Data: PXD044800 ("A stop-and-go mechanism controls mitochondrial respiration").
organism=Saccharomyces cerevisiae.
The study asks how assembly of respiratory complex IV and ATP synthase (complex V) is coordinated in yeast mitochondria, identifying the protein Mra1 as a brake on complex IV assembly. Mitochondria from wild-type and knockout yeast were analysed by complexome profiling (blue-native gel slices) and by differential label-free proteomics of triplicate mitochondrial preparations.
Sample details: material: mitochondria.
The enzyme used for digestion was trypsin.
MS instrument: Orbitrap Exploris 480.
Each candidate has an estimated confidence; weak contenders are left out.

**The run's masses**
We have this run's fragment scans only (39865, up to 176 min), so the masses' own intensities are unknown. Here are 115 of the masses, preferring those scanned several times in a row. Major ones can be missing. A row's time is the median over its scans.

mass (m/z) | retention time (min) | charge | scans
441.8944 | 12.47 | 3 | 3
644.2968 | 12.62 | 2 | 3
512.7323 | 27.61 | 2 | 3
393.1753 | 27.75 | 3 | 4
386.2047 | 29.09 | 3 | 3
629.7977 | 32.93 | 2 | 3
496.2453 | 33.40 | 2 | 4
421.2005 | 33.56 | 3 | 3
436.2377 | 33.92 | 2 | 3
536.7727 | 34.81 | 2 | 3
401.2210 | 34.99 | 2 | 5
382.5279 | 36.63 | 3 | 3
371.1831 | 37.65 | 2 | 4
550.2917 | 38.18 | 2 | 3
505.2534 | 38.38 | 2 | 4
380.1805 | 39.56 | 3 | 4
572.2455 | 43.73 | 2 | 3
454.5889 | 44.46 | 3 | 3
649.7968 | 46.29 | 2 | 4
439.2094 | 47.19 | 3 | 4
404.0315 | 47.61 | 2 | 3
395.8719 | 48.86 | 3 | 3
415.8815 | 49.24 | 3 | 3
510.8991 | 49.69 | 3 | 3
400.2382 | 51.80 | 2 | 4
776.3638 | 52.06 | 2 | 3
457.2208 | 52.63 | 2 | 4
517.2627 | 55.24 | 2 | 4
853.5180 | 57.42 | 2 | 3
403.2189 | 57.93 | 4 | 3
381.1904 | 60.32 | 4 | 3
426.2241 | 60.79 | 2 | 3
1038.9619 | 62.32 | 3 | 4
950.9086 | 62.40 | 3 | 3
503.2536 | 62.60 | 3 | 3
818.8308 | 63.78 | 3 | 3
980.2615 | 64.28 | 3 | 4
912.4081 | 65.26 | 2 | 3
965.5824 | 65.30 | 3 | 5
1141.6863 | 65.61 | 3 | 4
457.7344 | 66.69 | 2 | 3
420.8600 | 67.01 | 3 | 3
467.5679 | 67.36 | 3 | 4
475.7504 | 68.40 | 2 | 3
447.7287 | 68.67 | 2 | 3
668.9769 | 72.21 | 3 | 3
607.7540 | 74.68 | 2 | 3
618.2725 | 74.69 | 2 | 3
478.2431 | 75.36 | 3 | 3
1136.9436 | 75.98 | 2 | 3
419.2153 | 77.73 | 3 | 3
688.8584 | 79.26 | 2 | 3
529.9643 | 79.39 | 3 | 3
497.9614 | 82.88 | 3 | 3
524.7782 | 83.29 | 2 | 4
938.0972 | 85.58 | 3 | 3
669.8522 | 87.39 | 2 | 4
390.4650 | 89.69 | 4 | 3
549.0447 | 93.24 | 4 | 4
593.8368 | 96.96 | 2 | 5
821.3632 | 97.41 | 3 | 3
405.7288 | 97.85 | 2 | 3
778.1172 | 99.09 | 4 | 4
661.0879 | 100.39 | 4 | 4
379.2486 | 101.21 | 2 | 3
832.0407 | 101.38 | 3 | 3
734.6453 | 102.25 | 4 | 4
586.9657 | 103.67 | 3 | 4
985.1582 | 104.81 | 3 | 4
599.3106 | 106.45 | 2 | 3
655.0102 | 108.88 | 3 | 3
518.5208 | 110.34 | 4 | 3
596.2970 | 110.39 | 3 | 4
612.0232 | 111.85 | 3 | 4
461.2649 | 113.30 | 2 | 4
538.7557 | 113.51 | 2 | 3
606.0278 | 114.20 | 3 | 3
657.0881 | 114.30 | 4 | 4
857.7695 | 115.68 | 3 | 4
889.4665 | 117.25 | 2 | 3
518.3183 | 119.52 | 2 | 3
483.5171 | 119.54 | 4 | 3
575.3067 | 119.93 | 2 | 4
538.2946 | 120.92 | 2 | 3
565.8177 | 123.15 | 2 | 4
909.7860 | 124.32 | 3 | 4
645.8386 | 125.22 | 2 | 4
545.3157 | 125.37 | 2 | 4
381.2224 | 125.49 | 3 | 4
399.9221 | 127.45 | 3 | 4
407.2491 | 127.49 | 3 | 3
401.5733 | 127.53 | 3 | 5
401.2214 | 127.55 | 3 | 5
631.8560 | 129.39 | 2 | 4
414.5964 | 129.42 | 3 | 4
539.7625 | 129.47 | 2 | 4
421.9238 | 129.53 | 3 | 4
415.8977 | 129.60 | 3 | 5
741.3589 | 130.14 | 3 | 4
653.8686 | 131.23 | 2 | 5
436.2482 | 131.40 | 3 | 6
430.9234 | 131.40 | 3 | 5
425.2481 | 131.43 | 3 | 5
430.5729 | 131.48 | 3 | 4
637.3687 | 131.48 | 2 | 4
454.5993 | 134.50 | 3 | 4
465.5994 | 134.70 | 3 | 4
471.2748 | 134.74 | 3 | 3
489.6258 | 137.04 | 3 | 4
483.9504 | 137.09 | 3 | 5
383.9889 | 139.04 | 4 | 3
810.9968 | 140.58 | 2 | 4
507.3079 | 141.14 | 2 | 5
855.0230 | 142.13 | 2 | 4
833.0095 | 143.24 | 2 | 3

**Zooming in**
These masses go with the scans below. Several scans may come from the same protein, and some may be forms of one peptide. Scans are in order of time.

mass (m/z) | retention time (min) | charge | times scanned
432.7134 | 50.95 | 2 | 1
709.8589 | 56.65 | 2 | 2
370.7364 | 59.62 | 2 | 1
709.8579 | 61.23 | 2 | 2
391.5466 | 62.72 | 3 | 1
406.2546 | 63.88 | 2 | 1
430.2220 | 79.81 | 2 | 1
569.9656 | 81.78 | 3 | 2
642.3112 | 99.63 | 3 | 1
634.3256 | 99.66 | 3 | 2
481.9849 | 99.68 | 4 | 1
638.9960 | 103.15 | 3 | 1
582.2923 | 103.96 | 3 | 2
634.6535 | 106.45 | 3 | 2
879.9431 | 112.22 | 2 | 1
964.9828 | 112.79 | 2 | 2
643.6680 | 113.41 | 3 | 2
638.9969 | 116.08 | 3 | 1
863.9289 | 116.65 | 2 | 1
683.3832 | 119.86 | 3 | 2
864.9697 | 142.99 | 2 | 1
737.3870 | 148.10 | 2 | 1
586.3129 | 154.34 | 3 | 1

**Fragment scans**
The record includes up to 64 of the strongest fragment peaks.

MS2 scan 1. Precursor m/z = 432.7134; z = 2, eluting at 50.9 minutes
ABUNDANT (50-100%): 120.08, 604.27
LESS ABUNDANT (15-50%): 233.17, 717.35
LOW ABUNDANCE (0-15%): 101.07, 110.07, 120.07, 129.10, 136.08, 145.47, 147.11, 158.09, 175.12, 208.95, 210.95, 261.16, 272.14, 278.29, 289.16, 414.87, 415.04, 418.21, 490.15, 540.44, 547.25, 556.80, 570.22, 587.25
Labelled peaks:
175.12 y1+
289.16 y2+
418.21 y3+
547.25 y4+
604.27 y5+
717.35 y6+
261.16 b2+
158.09 y1-NH3+
272.14 y2-NH3+
587.25 y5-NH3+
233.17 a2+
120.08 immonium F
Candidate peptides:
1. FLGEENR (secure)
From: Cytochrome b-c1 complex subunit 2, mitochondrial (QCR2, P07257)

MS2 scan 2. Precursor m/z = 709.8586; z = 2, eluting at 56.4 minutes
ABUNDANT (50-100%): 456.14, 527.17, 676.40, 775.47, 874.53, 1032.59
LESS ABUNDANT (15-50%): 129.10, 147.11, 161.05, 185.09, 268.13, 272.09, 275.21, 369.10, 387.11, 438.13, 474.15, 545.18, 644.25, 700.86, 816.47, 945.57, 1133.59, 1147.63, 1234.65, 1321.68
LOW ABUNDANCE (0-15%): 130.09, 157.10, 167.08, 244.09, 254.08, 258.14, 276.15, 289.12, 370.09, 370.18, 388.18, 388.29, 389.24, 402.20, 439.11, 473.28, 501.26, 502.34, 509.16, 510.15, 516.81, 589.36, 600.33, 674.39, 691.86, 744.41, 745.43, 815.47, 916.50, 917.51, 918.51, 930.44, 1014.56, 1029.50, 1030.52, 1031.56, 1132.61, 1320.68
Labelled peaks:
147.11 y1+
275.21 y2+
388.29 y3+
502.34 y4+
589.36 y5+
676.40 y6+
775.47 y7+
874.53 y8+
945.57 y9+
516.81 y10++
1147.63 y11+
272.09 b2+
387.11 b3+
474.15 b4+
545.18 b5+
644.25 b6+
129.10 y1-H2O+
130.09 y1-NH3+
254.08 b2-H2O+
369.10 b3-H2O+
370.09 b3-NH3+
456.14 b4-H2O+
527.17 b5-H2O+
244.09 a2+
700.86 precursor-H2O++
258.14 SAV internal
289.12 SSN internal
388.18 VSSN internal
402.20 SSNI internal
Candidate peptides:
1. (fo)-DQDSAVVSSNIKK (probable)
From: Cytochrome b-c1 complex subunit 2, mitochondrial (QCR2, P07257)

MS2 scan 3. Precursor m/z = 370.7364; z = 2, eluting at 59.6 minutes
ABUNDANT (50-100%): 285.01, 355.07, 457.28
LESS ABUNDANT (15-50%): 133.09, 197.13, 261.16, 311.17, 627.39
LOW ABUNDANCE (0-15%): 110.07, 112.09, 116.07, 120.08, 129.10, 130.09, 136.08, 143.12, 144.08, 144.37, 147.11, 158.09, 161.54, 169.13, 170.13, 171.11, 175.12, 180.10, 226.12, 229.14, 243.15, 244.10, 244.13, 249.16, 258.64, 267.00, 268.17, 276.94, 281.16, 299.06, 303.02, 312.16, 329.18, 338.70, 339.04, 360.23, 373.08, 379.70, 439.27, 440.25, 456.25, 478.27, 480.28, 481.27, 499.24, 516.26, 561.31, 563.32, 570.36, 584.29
Labelled peaks:
147.11 y1+
261.16 y2+
360.23 y3+
457.28 y4+
229.14 y4++
570.36 y5+
171.11 b2+
129.10 y1-H2O+
130.09 y1-NH3+
243.15 y2-H2O+
244.13 y2-NH3+
439.27 y4-H2O+
440.25 y4-NH3+
143.12 a2+
268.17 GIP internal
311.17 PVN internal
Candidate peptides:
1. IGIPVNK (secure)
From: Cytochrome b-c1 complex subunit 2, mitochondrial (QCR2, P07257)

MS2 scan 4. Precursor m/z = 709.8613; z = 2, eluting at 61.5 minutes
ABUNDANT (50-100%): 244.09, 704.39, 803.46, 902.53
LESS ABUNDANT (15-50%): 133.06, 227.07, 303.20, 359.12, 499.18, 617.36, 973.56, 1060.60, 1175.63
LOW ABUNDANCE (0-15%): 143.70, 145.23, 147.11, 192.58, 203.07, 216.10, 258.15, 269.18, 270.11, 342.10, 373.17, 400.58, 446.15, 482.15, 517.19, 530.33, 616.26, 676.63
Labelled peaks:
147.11 y1+
303.20 y2+
530.33 y4+
617.36 y5+
704.39 y6+
803.46 y7+
902.53 y8+
973.56 y9+
1060.60 y10+
1175.63 y11+
244.09 b2+
359.12 b3+
446.15 b4+
517.19 b5+
616.26 b6+
227.07 b2-NH3+
342.10 b3-NH3+
499.18 b5-H2O+
216.10 a2+
203.07 DS internal
373.17 DSAV internal
Candidate peptides:
1. DQDSAVVSSNIK(fo)K (probable)
From: Cytochrome b-c1 complex subunit 2, mitochondrial (QCR2, P07257)

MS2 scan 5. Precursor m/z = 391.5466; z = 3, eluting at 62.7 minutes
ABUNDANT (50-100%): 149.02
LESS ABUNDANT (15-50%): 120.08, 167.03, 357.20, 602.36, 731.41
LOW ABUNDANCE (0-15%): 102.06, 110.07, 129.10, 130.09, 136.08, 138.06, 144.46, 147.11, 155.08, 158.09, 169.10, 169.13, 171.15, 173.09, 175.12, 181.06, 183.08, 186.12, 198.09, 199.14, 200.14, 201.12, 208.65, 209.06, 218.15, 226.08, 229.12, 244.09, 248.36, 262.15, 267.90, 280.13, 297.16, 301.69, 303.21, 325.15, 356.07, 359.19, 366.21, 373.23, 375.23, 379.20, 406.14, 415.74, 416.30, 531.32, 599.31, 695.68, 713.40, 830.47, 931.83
Labelled peaks:
175.12 y1+
303.21 y2+
416.30 y3+
208.65 y3++
531.32 y4+
602.36 y5+
301.69 y5++
731.41 y6+
366.21 y6++
830.47 y7+
415.74 y7++
244.09 b2+
158.09 y1-NH3+
200.14 y3-NH3++
713.40 y6-H2O+
357.20 y6-H2O++
226.08 b2-H2O+
325.15 b3-H2O+
102.06 a1+
Candidate peptides:
1. ENVVEADLKR (secure)
From: Cytochrome b-c1 complex subunit 2, mitochondrial (QCR2, P07257)

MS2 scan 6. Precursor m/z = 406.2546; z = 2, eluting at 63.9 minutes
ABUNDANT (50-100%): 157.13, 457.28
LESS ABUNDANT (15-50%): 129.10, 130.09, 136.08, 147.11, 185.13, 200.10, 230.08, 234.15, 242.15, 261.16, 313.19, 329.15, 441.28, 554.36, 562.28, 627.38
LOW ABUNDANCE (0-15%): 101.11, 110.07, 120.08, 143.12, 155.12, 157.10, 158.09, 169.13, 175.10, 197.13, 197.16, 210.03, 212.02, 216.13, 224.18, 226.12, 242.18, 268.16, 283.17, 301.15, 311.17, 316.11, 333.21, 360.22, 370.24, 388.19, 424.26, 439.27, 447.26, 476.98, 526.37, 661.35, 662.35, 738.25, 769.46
Compared with scan 3, the neutral mass is about 71.04 Da heavier. The peaks in common include scan 3's y1+, y2+, y3+ and y4+. Shifted by that mass: scan 3's b2+ to 242.15 (b3+ here).
Labelled peaks:
147.11 y1+
261.16 y2+
360.22 y3+
457.28 y4+
627.38 y6+
185.13 b2+
242.15 b3+
129.10 y1-H2O+
130.09 y1-NH3+
439.27 y4-H2O+
157.13 a2+
268.16 GIP internal
311.17 PVN internal
101.11 immonium K
Candidate peptides:
1. AIGIPVNK (secure)
From: Cytochrome b-c1 complex subunit 2, mitochondrial (QCR2, P07257)

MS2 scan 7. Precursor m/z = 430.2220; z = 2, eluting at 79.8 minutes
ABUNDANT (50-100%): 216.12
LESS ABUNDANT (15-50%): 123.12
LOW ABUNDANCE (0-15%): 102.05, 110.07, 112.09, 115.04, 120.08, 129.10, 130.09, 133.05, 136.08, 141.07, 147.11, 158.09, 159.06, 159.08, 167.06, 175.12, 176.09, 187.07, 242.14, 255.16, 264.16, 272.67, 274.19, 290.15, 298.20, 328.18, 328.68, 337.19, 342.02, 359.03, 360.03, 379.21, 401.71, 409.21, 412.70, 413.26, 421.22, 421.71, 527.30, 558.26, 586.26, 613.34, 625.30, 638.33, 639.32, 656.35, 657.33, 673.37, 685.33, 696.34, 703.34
Labelled peaks:
175.12 y1+
274.19 y2+
272.67 y4++
673.37 y5+
337.19 y5++
401.71 y6++
187.07 b2+
586.26 b5+
158.09 y1-NH3+
413.26 y3-NH3+
527.30 y4-NH3+
264.16 y4-NH3++
656.35 y5-NH3+
328.18 y5-H2O++
328.68 y5-NH3++
159.08 a2+
558.26 a5+
421.22 precursor-H2O++
421.71 precursor-NH3++
102.05 immonium E
112.09 immonium R-NH3
Candidate peptides:
1. GEENRVR (secure)
From: Cytochrome b-c1 complex subunit 2, mitochondrial (QCR2, P07257)

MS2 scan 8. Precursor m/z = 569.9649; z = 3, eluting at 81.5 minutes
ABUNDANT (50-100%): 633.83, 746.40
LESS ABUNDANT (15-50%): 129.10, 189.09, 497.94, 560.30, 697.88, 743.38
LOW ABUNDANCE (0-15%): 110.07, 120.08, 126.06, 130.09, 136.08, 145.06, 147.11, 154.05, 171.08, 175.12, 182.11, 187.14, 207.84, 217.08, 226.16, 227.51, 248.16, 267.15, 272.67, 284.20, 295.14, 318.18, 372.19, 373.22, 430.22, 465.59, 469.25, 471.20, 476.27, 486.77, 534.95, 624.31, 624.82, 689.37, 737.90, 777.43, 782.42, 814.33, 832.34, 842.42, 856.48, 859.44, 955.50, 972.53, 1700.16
Labelled peaks:
175.12 y1+
272.67 y4++
859.44 y7+
430.22 y7++
972.53 y8+
486.77 y8++
560.30 y9++
633.83 y10++
697.88 y11++
465.59 y11+++
746.40 y12++
497.94 y12+++
217.08 b2+
842.42 y7-NH3+
955.50 y8-NH3+
624.82 y10-H2O++
689.37 y11-NH3++
737.90 y12-NH3++
189.09 a2+
226.16 PK internal
267.15 FF-CO internal
295.14 FF internal
373.22 PKF internal
120.08 immonium F
Candidate peptides:
1. SEPKFFLGEENRVR (secure)
From: Cytochrome b-c1 complex subunit 2, mitochondrial (QCR2, P07257)

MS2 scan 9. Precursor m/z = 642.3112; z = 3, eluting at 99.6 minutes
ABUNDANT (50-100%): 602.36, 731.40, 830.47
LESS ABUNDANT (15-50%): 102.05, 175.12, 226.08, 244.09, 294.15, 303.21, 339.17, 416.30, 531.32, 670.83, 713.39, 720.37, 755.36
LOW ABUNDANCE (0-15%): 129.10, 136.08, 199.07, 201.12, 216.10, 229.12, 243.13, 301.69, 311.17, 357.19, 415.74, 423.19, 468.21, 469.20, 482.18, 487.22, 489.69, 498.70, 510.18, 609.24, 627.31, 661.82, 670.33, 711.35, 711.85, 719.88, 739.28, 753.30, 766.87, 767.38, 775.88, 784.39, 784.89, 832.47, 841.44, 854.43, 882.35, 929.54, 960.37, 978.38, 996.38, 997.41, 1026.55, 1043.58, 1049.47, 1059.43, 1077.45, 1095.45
Against scan 5, the neutral mass is about 752.29 Da heavier. Shared peaks include scan 5's y2+, y3+, y4+, y5+, y5++, y6+, y7+ and y7++.
Labelled peaks:
175.12 y1+
303.21 y2+
416.30 y3+
531.32 y4+
602.36 y5+
301.69 y5++
731.40 y6+
830.47 y7+
415.74 y7++
929.54 y8+
1043.58 y9+
627.31 y11++
670.83 y12++
720.37 y13++
784.89 y14++
841.44 y15++
244.09 b2+
882.35 b8+
996.38 b9+
1095.45 b10+
713.39 y6-H2O+
1026.55 y9-NH3+
661.82 y12-H2O++
711.35 y13-H2O++
711.85 y13-NH3++
775.88 y14-H2O++
226.08 b2-H2O+
339.17 b3-H2O+
468.21 b4-H2O+
978.38 b9-H2O+
1077.45 b10-H2O+
102.05 a1+
216.10 a2+
201.12 EV-CO internal
229.12 EV internal
243.13 LE internal
Candidate peptides:
1. ENLEVSGENVVEADLKR with an aluminium ion in place of three protons (+23.958 Da); the site is not settled (probable)
From: Cytochrome b-c1 complex subunit 2, mitochondrial (QCR2, P07257)

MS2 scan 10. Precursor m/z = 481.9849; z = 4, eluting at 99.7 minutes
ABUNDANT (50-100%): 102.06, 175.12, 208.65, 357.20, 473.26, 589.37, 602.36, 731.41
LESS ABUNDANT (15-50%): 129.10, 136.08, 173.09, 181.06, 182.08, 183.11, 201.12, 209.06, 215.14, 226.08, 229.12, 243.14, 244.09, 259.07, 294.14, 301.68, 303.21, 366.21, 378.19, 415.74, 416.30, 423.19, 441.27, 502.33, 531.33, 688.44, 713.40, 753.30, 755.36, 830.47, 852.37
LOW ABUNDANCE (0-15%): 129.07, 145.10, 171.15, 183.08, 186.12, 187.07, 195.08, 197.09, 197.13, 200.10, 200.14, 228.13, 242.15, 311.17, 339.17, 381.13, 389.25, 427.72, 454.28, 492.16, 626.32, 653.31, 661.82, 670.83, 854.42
Same neutral mass as scan 9, in a different charge state and at about the same time. A modification may sit on another residue here, which would move the fragments between the two sites. Shared peaks include that scan's b2+, y1+, y2+, y3+, y4+, y5+, y5++ and y12++.
Labelled peaks:
175.12 y1+
303.21 y2+
416.30 y3+
208.65 y3++
531.33 y4+
602.36 y5+
301.68 y5++
755.36 y6+
378.19 y6++
854.42 y7+
427.72 y7++
670.83 y12++
244.09 b2+
200.14 y3-NH3++
661.82 y12-H2O++
226.08 b2-H2O+
339.17 b3-H2O+
102.06 a1+
Candidate peptides:
1. ENLEVSGENVVEADLKR, carrying an aluminium ion in place of three protons (+23.958 Da) at an undetermined site (probable)
From: Cytochrome b-c1 complex subunit 2, mitochondrial (QCR2, P07257)

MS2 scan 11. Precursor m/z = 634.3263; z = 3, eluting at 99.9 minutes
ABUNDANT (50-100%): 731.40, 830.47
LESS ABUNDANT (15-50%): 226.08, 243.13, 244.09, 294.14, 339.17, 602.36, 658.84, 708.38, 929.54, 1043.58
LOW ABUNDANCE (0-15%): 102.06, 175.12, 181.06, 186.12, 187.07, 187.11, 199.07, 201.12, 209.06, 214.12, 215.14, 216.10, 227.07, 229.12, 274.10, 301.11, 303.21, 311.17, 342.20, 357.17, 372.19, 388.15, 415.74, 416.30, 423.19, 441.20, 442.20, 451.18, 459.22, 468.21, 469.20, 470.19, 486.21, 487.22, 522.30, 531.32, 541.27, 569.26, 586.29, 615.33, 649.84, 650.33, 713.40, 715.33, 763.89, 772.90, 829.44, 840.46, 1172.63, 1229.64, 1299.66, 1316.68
Relative to scan 10, the neutral mass is about 23.95 Da lighter. Shared peaks include scan 10's b2+, y1+, y2+, y3+, y4+ and y5+. Shifted by that mass, divided by the ion's charge: scan 10's y6+ to 731.40, y7+ to 830.47, y7++ to 415.74, y12++ to 658.84.
Labelled peaks:
175.12 y1+
303.21 y2+
416.30 y3+
531.32 y4+
602.36 y5+
731.40 y6+
830.47 y7+
415.74 y7++
929.54 y8+
1043.58 y9+
522.30 y9++
1172.63 y10+
1229.64 y11+
615.33 y11++
1316.68 y12+
658.84 y12++
708.38 y13++
772.90 y14++
829.44 y15++
244.09 b2+
357.17 b3+
486.21 b4+
713.40 y6-H2O+
1299.66 y12-NH3+
649.84 y12-H2O++
650.33 y12-NH3++
763.89 y14-H2O++
226.08 b2-H2O+
227.07 b2-NH3+
339.17 b3-H2O+
468.21 b4-H2O+
469.20 b4-NH3+
102.06 a1+
216.10 a2+
186.12 NV-CO internal
187.07 GE internal
187.11 VS internal
201.12 EV-CO internal
214.12 NV internal
215.14 LE-CO internal
229.12 EV internal
243.13 LE internal
274.10 SGE internal
301.11 GEN internal
342.20 LEV internal
388.15 SGEN internal
Candidate peptides:
1. ENLEVSGENVVEADLKR (secure)
From: Cytochrome b-c1 complex subunit 2, mitochondrial (QCR2, P07257)

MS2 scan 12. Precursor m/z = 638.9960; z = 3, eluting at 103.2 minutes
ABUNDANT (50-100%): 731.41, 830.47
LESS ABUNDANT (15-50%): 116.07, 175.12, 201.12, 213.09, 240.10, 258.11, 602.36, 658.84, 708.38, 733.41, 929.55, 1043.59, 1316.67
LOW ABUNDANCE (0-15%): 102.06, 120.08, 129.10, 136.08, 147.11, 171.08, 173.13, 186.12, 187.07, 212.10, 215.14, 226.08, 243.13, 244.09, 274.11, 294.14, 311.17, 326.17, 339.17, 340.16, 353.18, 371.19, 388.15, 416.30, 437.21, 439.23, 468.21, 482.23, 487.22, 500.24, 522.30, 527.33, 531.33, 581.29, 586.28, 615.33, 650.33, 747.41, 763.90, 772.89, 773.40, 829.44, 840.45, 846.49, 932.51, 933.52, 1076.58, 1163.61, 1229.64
Against scan 11, the neutral mass is about 14.01 Da heavier. The peaks in common include that scan's y9++, y11+, y11++, y12+, y12++, y13++, y14++ and y15++. Moved by the same mass: scan 11's b2+ to 258.11, b3+ to 371.19, b4+ to 500.24.
Labelled peaks:
175.12 y1+
416.30 y3+
531.33 y4+
602.36 y5+
731.41 y6+
830.47 y7+
929.55 y8+
1043.59 y9+
522.30 y9++
1229.64 y11+
615.33 y11++
1316.67 y12+
658.84 y12++
708.38 y13++
772.89 y14++
829.44 y15++
258.11 b2+
371.19 b3+
500.24 b4+
650.33 y12-NH3++
763.90 y14-H2O++
240.10 b2-H2O+
353.18 b3-H2O+
482.23 b4-H2O+
581.29 b5-H2O+
116.07 a1+
187.07 GE internal
215.14 LE-CO internal
226.08 EN-H2O internal
243.13 LE internal
244.09 EN internal
274.11 SGE internal
388.15 SGEN internal
102.06 immonium E
773.40 y14++ isotope
Candidate peptides:
1. E(me)NLEVSGENVVEADLKR (probable)
From: Cytochrome b-c1 complex subunit 2, mitochondrial (QCR2, P07257)

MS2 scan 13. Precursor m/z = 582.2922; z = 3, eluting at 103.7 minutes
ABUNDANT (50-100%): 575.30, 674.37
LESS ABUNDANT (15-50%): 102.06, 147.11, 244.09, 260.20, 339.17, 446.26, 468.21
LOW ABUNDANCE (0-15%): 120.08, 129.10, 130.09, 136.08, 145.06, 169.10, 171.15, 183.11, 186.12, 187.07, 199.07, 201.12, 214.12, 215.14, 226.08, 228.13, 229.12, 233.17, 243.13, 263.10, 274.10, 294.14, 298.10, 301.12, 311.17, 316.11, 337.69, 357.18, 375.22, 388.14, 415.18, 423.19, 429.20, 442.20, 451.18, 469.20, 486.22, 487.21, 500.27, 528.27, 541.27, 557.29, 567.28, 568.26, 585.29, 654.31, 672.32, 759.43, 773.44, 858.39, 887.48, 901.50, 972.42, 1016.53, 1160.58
Compared with scan 11, this peptide measures about 156.10 Da lighter. Recurring here: that scan's b2+, b3+ and b4+. Moved by the same mass: scan 11's y2+ to 147.11 (y1+ here), y3+ to 260.20 (y2+ here), y4+ to 375.22 (y3+ here), y5+ to 446.26 (y4+ here), y6+ to 575.30 (y5+ here).
Labelled peaks:
147.11 y1+
260.20 y2+
375.22 y3+
446.26 y4+
575.30 y5+
674.37 y6+
337.69 y6++
773.44 y7+
887.48 y8+
1016.53 y9+
1160.58 y11+
244.09 b2+
357.18 b3+
486.22 b4+
585.29 b5+
672.32 b6+
972.42 b9+
129.10 y1-H2O+
130.09 y1-NH3+
557.29 y5-H2O+
528.27 y10-H2O++
226.08 b2-H2O+
339.17 b3-H2O+
468.21 b4-H2O+
469.20 b4-NH3+
567.28 b5-H2O+
568.26 b5-NH3+
654.31 b6-H2O+
102.06 a1+
145.06 SG internal
186.12 NV-CO internal
187.07 GE internal
201.12 EV-CO internal
214.12 NV internal
215.14 LE-CO internal
228.13 NL internal
229.12 EV internal
243.13 LE internal
274.10 SGE internal
298.10 EAD-H2O internal
301.12 GEN internal
316.11 EAD internal
388.14 SGEN internal
415.18 VEAD internal
429.20 EADL internal
Candidate peptides:
1. ENLEVSGENVVEADLK (secure)
From: Cytochrome b-c1 complex subunit 2, mitochondrial (QCR2, P07257)

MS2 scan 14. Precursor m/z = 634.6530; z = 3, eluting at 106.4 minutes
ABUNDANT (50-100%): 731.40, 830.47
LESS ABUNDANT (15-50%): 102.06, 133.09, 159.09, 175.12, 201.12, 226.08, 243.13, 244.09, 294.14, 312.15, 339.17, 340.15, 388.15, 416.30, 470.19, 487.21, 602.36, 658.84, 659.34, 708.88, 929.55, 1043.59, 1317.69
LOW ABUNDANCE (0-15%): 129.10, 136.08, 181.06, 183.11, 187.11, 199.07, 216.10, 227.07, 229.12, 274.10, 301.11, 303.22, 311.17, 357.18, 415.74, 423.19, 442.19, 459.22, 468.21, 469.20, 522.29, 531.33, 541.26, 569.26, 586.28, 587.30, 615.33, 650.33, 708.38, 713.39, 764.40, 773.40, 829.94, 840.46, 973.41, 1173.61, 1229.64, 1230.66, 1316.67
Labelled peaks: no assignments
Candidate peptides: unassigned

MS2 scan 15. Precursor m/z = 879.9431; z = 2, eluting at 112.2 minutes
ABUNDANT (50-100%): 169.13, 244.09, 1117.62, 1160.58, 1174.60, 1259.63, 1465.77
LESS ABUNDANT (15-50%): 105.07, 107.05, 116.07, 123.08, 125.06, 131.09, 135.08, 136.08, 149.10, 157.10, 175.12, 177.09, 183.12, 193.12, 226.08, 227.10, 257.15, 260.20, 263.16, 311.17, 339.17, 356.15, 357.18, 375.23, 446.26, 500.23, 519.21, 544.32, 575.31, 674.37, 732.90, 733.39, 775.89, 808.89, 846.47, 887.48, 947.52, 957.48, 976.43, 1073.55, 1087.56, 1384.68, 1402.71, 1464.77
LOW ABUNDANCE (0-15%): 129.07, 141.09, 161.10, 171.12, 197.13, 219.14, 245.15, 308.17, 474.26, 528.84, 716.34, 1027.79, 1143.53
Compared with scan 13, this peptide measures about 14.02 Da heavier. The peaks in common include scan 13's b3+, y2+, y3+, y4+, y5+, y6+, y8+ and y11+. Shifted by that mass: scan 13's b4+ to 500.23.
Labelled peaks:
260.20 y2+
375.23 y3+
446.26 y4+
575.31 y5+
674.37 y6+
887.48 y8+
1073.55 y10+
1160.58 y11+
1259.63 y12+
1402.71 y13+
244.09 b2+
357.18 b3+
500.23 b4+
1384.68 b13+
226.08 b2-H2O+
339.17 b3-H2O+
Candidate peptides:
1. ENLE(me)VSGENVVEADLK (probable)
From: Cytochrome b-c1 complex subunit 2, mitochondrial (QCR2, P07257)

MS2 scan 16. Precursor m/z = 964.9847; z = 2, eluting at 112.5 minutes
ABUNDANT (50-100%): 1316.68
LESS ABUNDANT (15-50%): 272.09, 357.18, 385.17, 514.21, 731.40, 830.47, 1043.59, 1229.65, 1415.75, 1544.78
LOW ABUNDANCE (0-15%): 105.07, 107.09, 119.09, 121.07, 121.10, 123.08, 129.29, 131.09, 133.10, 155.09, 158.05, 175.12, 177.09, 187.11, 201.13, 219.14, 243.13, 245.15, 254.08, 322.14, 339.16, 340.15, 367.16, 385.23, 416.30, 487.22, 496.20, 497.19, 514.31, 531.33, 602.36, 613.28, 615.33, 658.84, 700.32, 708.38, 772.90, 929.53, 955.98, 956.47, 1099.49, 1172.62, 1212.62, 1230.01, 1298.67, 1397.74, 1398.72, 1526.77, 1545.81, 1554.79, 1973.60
Against scan 11, the neutral mass is about 28.00 Da heavier. Shared peaks include that scan's y9+, y10+, y11+, y11++, y12+, y12++, y13++ and y14++. Shifted by that mass: that scan's b2+ to 272.09, b3+ to 385.17, b4+ to 514.21.
Labelled peaks:
175.12 y1+
416.30 y3+
531.33 y4+
602.36 y5+
731.40 y6+
830.47 y7+
1043.59 y9+
1172.62 y10+
1229.65 y11+
615.33 y11++
1316.68 y12+
658.84 y12++
1415.75 y13+
708.38 y13++
1544.78 y14+
772.90 y14++
158.05 b1+
272.09 b2+
385.17 b3+
514.21 b4+
613.28 b5+
700.32 b6+
1099.49 b10+
1212.62 y11-NH3+
1298.67 y12-H2O+
1397.74 y13-H2O+
1398.72 y13-NH3+
1526.77 y14-H2O+
254.08 b2-H2O+
367.16 b3-H2O+
496.20 b4-H2O+
497.19 b4-NH3+
357.18 a3+
955.98 precursor-H2O++
956.47 precursor-NH3++
243.13 LE internal
Candidate peptides:
1. (fo)-ENLEVSGENVVEADLKR (probable)
From: Cytochrome b-c1 complex subunit 2, mitochondrial (QCR2, P07257)

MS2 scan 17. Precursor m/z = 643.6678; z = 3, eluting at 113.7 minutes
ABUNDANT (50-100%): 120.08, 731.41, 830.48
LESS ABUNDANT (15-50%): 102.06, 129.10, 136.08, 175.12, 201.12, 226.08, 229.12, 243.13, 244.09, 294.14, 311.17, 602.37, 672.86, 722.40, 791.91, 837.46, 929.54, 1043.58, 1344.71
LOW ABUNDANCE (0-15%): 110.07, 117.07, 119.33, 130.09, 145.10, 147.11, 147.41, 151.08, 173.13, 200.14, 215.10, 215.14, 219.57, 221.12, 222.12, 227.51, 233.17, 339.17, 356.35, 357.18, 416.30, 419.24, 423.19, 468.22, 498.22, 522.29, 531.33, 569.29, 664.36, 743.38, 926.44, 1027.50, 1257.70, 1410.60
Labelled peaks: no assignments
Candidate peptides: no confident match

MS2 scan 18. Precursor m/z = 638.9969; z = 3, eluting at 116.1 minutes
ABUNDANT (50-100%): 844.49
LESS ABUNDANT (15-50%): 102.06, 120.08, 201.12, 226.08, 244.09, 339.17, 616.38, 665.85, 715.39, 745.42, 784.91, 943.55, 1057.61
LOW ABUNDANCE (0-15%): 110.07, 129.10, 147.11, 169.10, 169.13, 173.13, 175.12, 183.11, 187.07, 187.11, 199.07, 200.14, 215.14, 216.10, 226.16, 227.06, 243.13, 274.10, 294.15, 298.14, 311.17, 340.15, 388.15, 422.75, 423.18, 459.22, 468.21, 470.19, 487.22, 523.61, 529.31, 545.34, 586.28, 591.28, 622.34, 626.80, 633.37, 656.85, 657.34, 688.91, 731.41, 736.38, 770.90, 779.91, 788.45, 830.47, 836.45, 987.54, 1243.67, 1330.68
Labelled peaks: no assignments
Candidate peptides: no reliable match

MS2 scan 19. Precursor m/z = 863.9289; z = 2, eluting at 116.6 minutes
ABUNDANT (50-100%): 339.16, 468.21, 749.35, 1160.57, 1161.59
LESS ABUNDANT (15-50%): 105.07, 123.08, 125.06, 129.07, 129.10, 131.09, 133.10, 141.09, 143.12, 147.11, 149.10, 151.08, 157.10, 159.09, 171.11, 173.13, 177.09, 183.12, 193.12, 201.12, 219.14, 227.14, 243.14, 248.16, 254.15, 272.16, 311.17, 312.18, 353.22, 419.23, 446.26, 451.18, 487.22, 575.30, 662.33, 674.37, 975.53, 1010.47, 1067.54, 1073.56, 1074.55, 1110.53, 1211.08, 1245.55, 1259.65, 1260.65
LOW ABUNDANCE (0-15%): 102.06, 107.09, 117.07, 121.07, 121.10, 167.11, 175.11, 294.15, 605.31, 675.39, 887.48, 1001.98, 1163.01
Compared with scan 13, this peptide measures about 18.01 Da lighter. The peaks in common include that scan's y1+, y4+, y5+, y6+, y8+ and y11+. Moved by the same mass: that scan's b3+ to 339.16, b4+ to 468.21.
Labelled peaks:
147.11 y1+
446.26 y4+
575.30 y5+
674.37 y6+
887.48 y8+
1073.56 y10+
1160.57 y11+
1259.65 y12+
339.16 b3+
468.21 b4+
129.10 y1-H2O+
451.18 b4-NH3+
311.17 a3+
102.06 immonium E
1074.55 y10+ isotope
1161.59 y11+ isotope
Candidate peptides:
1. (pyro)-ENLEVSGENVVEADLK (favoured)
From: Cytochrome b-c1 complex subunit 2, mitochondrial (QCR2, P07257), if the peptide is right

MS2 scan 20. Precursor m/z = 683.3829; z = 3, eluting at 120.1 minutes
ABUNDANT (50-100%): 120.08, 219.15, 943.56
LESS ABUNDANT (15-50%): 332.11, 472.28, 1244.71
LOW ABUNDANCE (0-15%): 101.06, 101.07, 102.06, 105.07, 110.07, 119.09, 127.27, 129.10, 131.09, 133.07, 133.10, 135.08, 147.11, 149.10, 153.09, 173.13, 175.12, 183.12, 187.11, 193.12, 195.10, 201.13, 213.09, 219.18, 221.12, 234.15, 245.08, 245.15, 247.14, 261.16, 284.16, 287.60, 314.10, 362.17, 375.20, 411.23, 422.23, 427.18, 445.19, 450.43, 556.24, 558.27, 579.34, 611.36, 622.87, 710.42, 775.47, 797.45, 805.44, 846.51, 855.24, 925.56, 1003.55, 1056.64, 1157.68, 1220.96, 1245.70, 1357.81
Labelled peaks:
147.11 y1+
234.15 y2+
775.47 y7+
846.51 y8+
943.56 y9+
472.28 y9++
1056.64 y10+
1157.68 y11+
579.34 y11++
1244.71 y12+
622.87 y12++
1357.81 y13+
247.14 b2+
362.17 b3+
129.10 y1-H2O+
925.56 y9-H2O+
219.15 a2+
245.08 DE internal
314.10 DES-H2O internal
332.11 DES internal
411.23 PAGK(cam) internal
445.19 DESL internal
102.06 immonium E
120.08 immonium F
Candidate peptides:
1. FVDESLLSTLPAGK(cam)SLVSK (favoured)
From: Cytochrome b-c1 complex subunit 2, mitochondrial (QCR2, P07257), if the peptide is right

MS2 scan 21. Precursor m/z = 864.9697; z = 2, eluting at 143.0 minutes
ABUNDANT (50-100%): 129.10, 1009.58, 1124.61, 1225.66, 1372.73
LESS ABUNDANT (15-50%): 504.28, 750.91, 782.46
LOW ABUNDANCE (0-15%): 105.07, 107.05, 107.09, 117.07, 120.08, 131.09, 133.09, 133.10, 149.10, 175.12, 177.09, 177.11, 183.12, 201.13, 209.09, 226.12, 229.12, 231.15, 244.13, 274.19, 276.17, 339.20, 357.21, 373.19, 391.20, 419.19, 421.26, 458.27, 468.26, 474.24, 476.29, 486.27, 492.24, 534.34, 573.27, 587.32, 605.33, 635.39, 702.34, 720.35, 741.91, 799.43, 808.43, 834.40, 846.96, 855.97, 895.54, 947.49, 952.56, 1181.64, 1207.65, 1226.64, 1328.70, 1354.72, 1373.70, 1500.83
Labelled peaks:
175.12 y1+
274.19 y2+
421.26 y3+
534.34 y4+
635.39 y5+
782.46 y6+
895.54 y7+
952.56 y8+
1009.58 y9+
1124.61 y10+
1225.66 y11+
1372.73 y12+
1500.83 y13+
750.91 y13++
808.43 y14++
229.12 b2+
357.21 b3+
504.28 b4+
605.33 b5+
720.35 b6+
834.40 b8+
947.49 b9+
474.24 b9++
1207.65 y11-H2O+
1354.72 y12-H2O+
741.91 y13-H2O++
799.43 y14-H2O++
339.20 b3-H2O+
486.27 b4-H2O+
587.32 b5-H2O+
702.34 b6-H2O+
201.13 a2+
476.29 a4+
855.97 precursor-H2O++
244.13 DK internal
276.17 KF internal
391.20 DKF internal
492.24 DKFT internal
120.08 immonium F
Candidate peptides:
1. LDKFTDGGLFTLFVR (secure)
From: Cytochrome b-c1 complex subunit 2, mitochondrial (QCR2, P07257)

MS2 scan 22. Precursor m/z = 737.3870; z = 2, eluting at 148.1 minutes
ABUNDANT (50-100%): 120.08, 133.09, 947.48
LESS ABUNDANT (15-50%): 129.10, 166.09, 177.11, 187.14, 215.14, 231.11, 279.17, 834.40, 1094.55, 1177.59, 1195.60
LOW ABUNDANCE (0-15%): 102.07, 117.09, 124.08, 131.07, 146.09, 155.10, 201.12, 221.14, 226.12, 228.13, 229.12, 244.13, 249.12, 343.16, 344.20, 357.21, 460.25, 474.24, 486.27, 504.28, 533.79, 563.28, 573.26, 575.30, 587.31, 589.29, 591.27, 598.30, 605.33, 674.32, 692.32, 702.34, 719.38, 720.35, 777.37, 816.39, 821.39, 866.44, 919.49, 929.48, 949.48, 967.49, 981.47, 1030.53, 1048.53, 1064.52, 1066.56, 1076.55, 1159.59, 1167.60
Against scan 21, this peptide measures about 255.17 Da lighter. Shared peaks include scan 21's b2+, b3+, b4+, b5+, b6+, b8+, b9+ and b9++. Moved by the same mass: scan 21's y3+ to 166.09 (y1+ here), y4+ to 279.17 (y2+ here).
Labelled peaks:
166.09 y1+
279.17 y2+
229.12 b2+
357.21 b3+
504.28 b4+
605.33 b5+
720.35 b6+
777.37 b7+
834.40 b8+
947.48 b9+
474.24 b9++
1094.55 b10+
1195.60 b11+
598.30 b11++
486.27 b4-H2O+
587.31 b5-H2O+
702.34 b6-H2O+
816.39 b8-H2O+
929.48 b9-H2O+
1177.59 b11-H2O+
589.29 b11-H2O++
201.12 a2+
919.49 a9+
1066.56 a10+
1167.60 a11+
187.14 TL-CO internal
215.14 TL internal
228.13 GGL internal
231.11 FT-H2O internal
244.13 DK internal
249.12 FT internal
343.16 DGGL internal
120.08 immonium F
Candidate peptides:
1. LDKFTDGGLFTLF (secure)
From: Cytochrome b-c1 complex subunit 2, mitochondrial (QCR2, P07257)

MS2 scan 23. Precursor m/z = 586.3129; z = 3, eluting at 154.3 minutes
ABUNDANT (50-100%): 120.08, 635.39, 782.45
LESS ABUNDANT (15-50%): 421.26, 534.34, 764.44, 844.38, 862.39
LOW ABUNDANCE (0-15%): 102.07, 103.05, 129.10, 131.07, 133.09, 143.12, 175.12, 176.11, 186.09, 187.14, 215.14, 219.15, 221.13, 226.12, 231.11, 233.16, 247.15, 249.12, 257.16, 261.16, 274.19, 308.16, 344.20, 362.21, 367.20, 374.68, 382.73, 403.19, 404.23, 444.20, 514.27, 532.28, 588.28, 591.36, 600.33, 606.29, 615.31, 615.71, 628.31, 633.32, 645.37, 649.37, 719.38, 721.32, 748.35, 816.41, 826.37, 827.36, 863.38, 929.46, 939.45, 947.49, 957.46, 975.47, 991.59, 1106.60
Relative to scan 21, the neutral mass is about 27.99 Da heavier. Recurring here: scan 21's y1+, y2+, y3+, y4+, y5+ and y6+. Shifted by that mass: scan 21's b4+ to 532.28, b5+ to 633.32, b6+ to 748.35, b8+ to 862.39, b9+ to 975.47.
Labelled peaks:
175.12 y1+
274.19 y2+
421.26 y3+
534.34 y4+
635.39 y5+
782.45 y6+
532.28 b4+
633.32 b5+
748.35 b6+
374.68 b6++
403.19 b7++
862.39 b8+
975.47 b9+
257.16 y2-NH3+
404.23 y3-NH3+
764.44 y6-H2O+
382.73 y6-H2O++
1106.60 y10-H2O+
367.20 b3-H2O+
514.27 b4-H2O+
615.31 b5-H2O+
308.16 b5-H2O++
844.38 b8-H2O+
957.46 b9-H2O+
947.49 a9+
187.14 TL-CO internal
215.14 TL internal
219.15 FV-CO internal
221.13 FT-CO internal
231.11 FT-H2O internal
233.16 LF-CO internal
247.15 FV internal
249.12 FT internal
261.16 LF internal
344.20 LFT-H2O internal
362.21 LFT internal
120.08 immonium F
Candidate peptides:
1. (fo)-LDKFTDGGLFTLFVR (probable)
From: Cytochrome b-c1 complex subunit 2, mitochondrial (QCR2, P07257)

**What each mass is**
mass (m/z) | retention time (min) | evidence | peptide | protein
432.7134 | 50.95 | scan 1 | FLGEENR | QCR2
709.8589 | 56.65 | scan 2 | (fo)-DQDSAVVSSNIKK | QCR2
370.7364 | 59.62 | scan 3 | IGIPVNK | QCR2
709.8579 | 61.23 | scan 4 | DQDSAVVSSNIK(fo)K | QCR2
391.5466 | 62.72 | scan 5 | ENVVEADLKR | QCR2
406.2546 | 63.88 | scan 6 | AIGIPVNK | QCR2
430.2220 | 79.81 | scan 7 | GEENRVR | QCR2
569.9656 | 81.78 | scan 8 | SEPKFFLGEENRVR | QCR2
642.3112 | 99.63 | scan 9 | ENLEVSGENVVEADLKR with an aluminium ion in place of three protons (+23.958 Da); the site is not settled | QCR2
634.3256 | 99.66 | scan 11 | ENLEVSGENVVEADLKR | QCR2
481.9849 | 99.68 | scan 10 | ENLEVSGENVVEADLKR and an aluminium ion in place of three protons (+23.958 Da), position not fixed by the fragments | QCR2
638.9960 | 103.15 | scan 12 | E(me)NLEVSGENVVEADLKR | QCR2
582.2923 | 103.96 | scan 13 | ENLEVSGENVVEADLK | QCR2
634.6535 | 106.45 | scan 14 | unlabelled | -
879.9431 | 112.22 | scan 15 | ENLE(me)VSGENVVEADLK | QCR2
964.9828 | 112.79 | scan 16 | (fo)-ENLEVSGENVVEADLKR | QCR2
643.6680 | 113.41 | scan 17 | unlabelled | -
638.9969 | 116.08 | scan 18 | unlabelled | -
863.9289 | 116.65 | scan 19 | (pyro)-ENLEVSGENVVEADLK (uncertain) | QCR2, if the peptide is right
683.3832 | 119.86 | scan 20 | FVDESLLSTLPAGK(cam)SLVSK (uncertain) | QCR2, if the peptide is right
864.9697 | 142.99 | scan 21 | LDKFTDGGLFTLFVR | QCR2
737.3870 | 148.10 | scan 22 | LDKFTDGGLFTLF | QCR2
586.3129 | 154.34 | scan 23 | (fo)-LDKFTDGGLFTLFVR | QCR2

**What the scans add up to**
- Scans 1, 2, 3, 4, 5, 6, 7, 8, 9, 10, 11, 12, 13, 15, 16, 21, 22 and 23: 11 peptides of Cytochrome b-c1 complex subunit 2, mitochondrial (QCR2, P07257). These scans cover residues 183-199, 219-232, 240-247 and 276-303 of its 368 residues. Scans 19 and 20 may belong here too.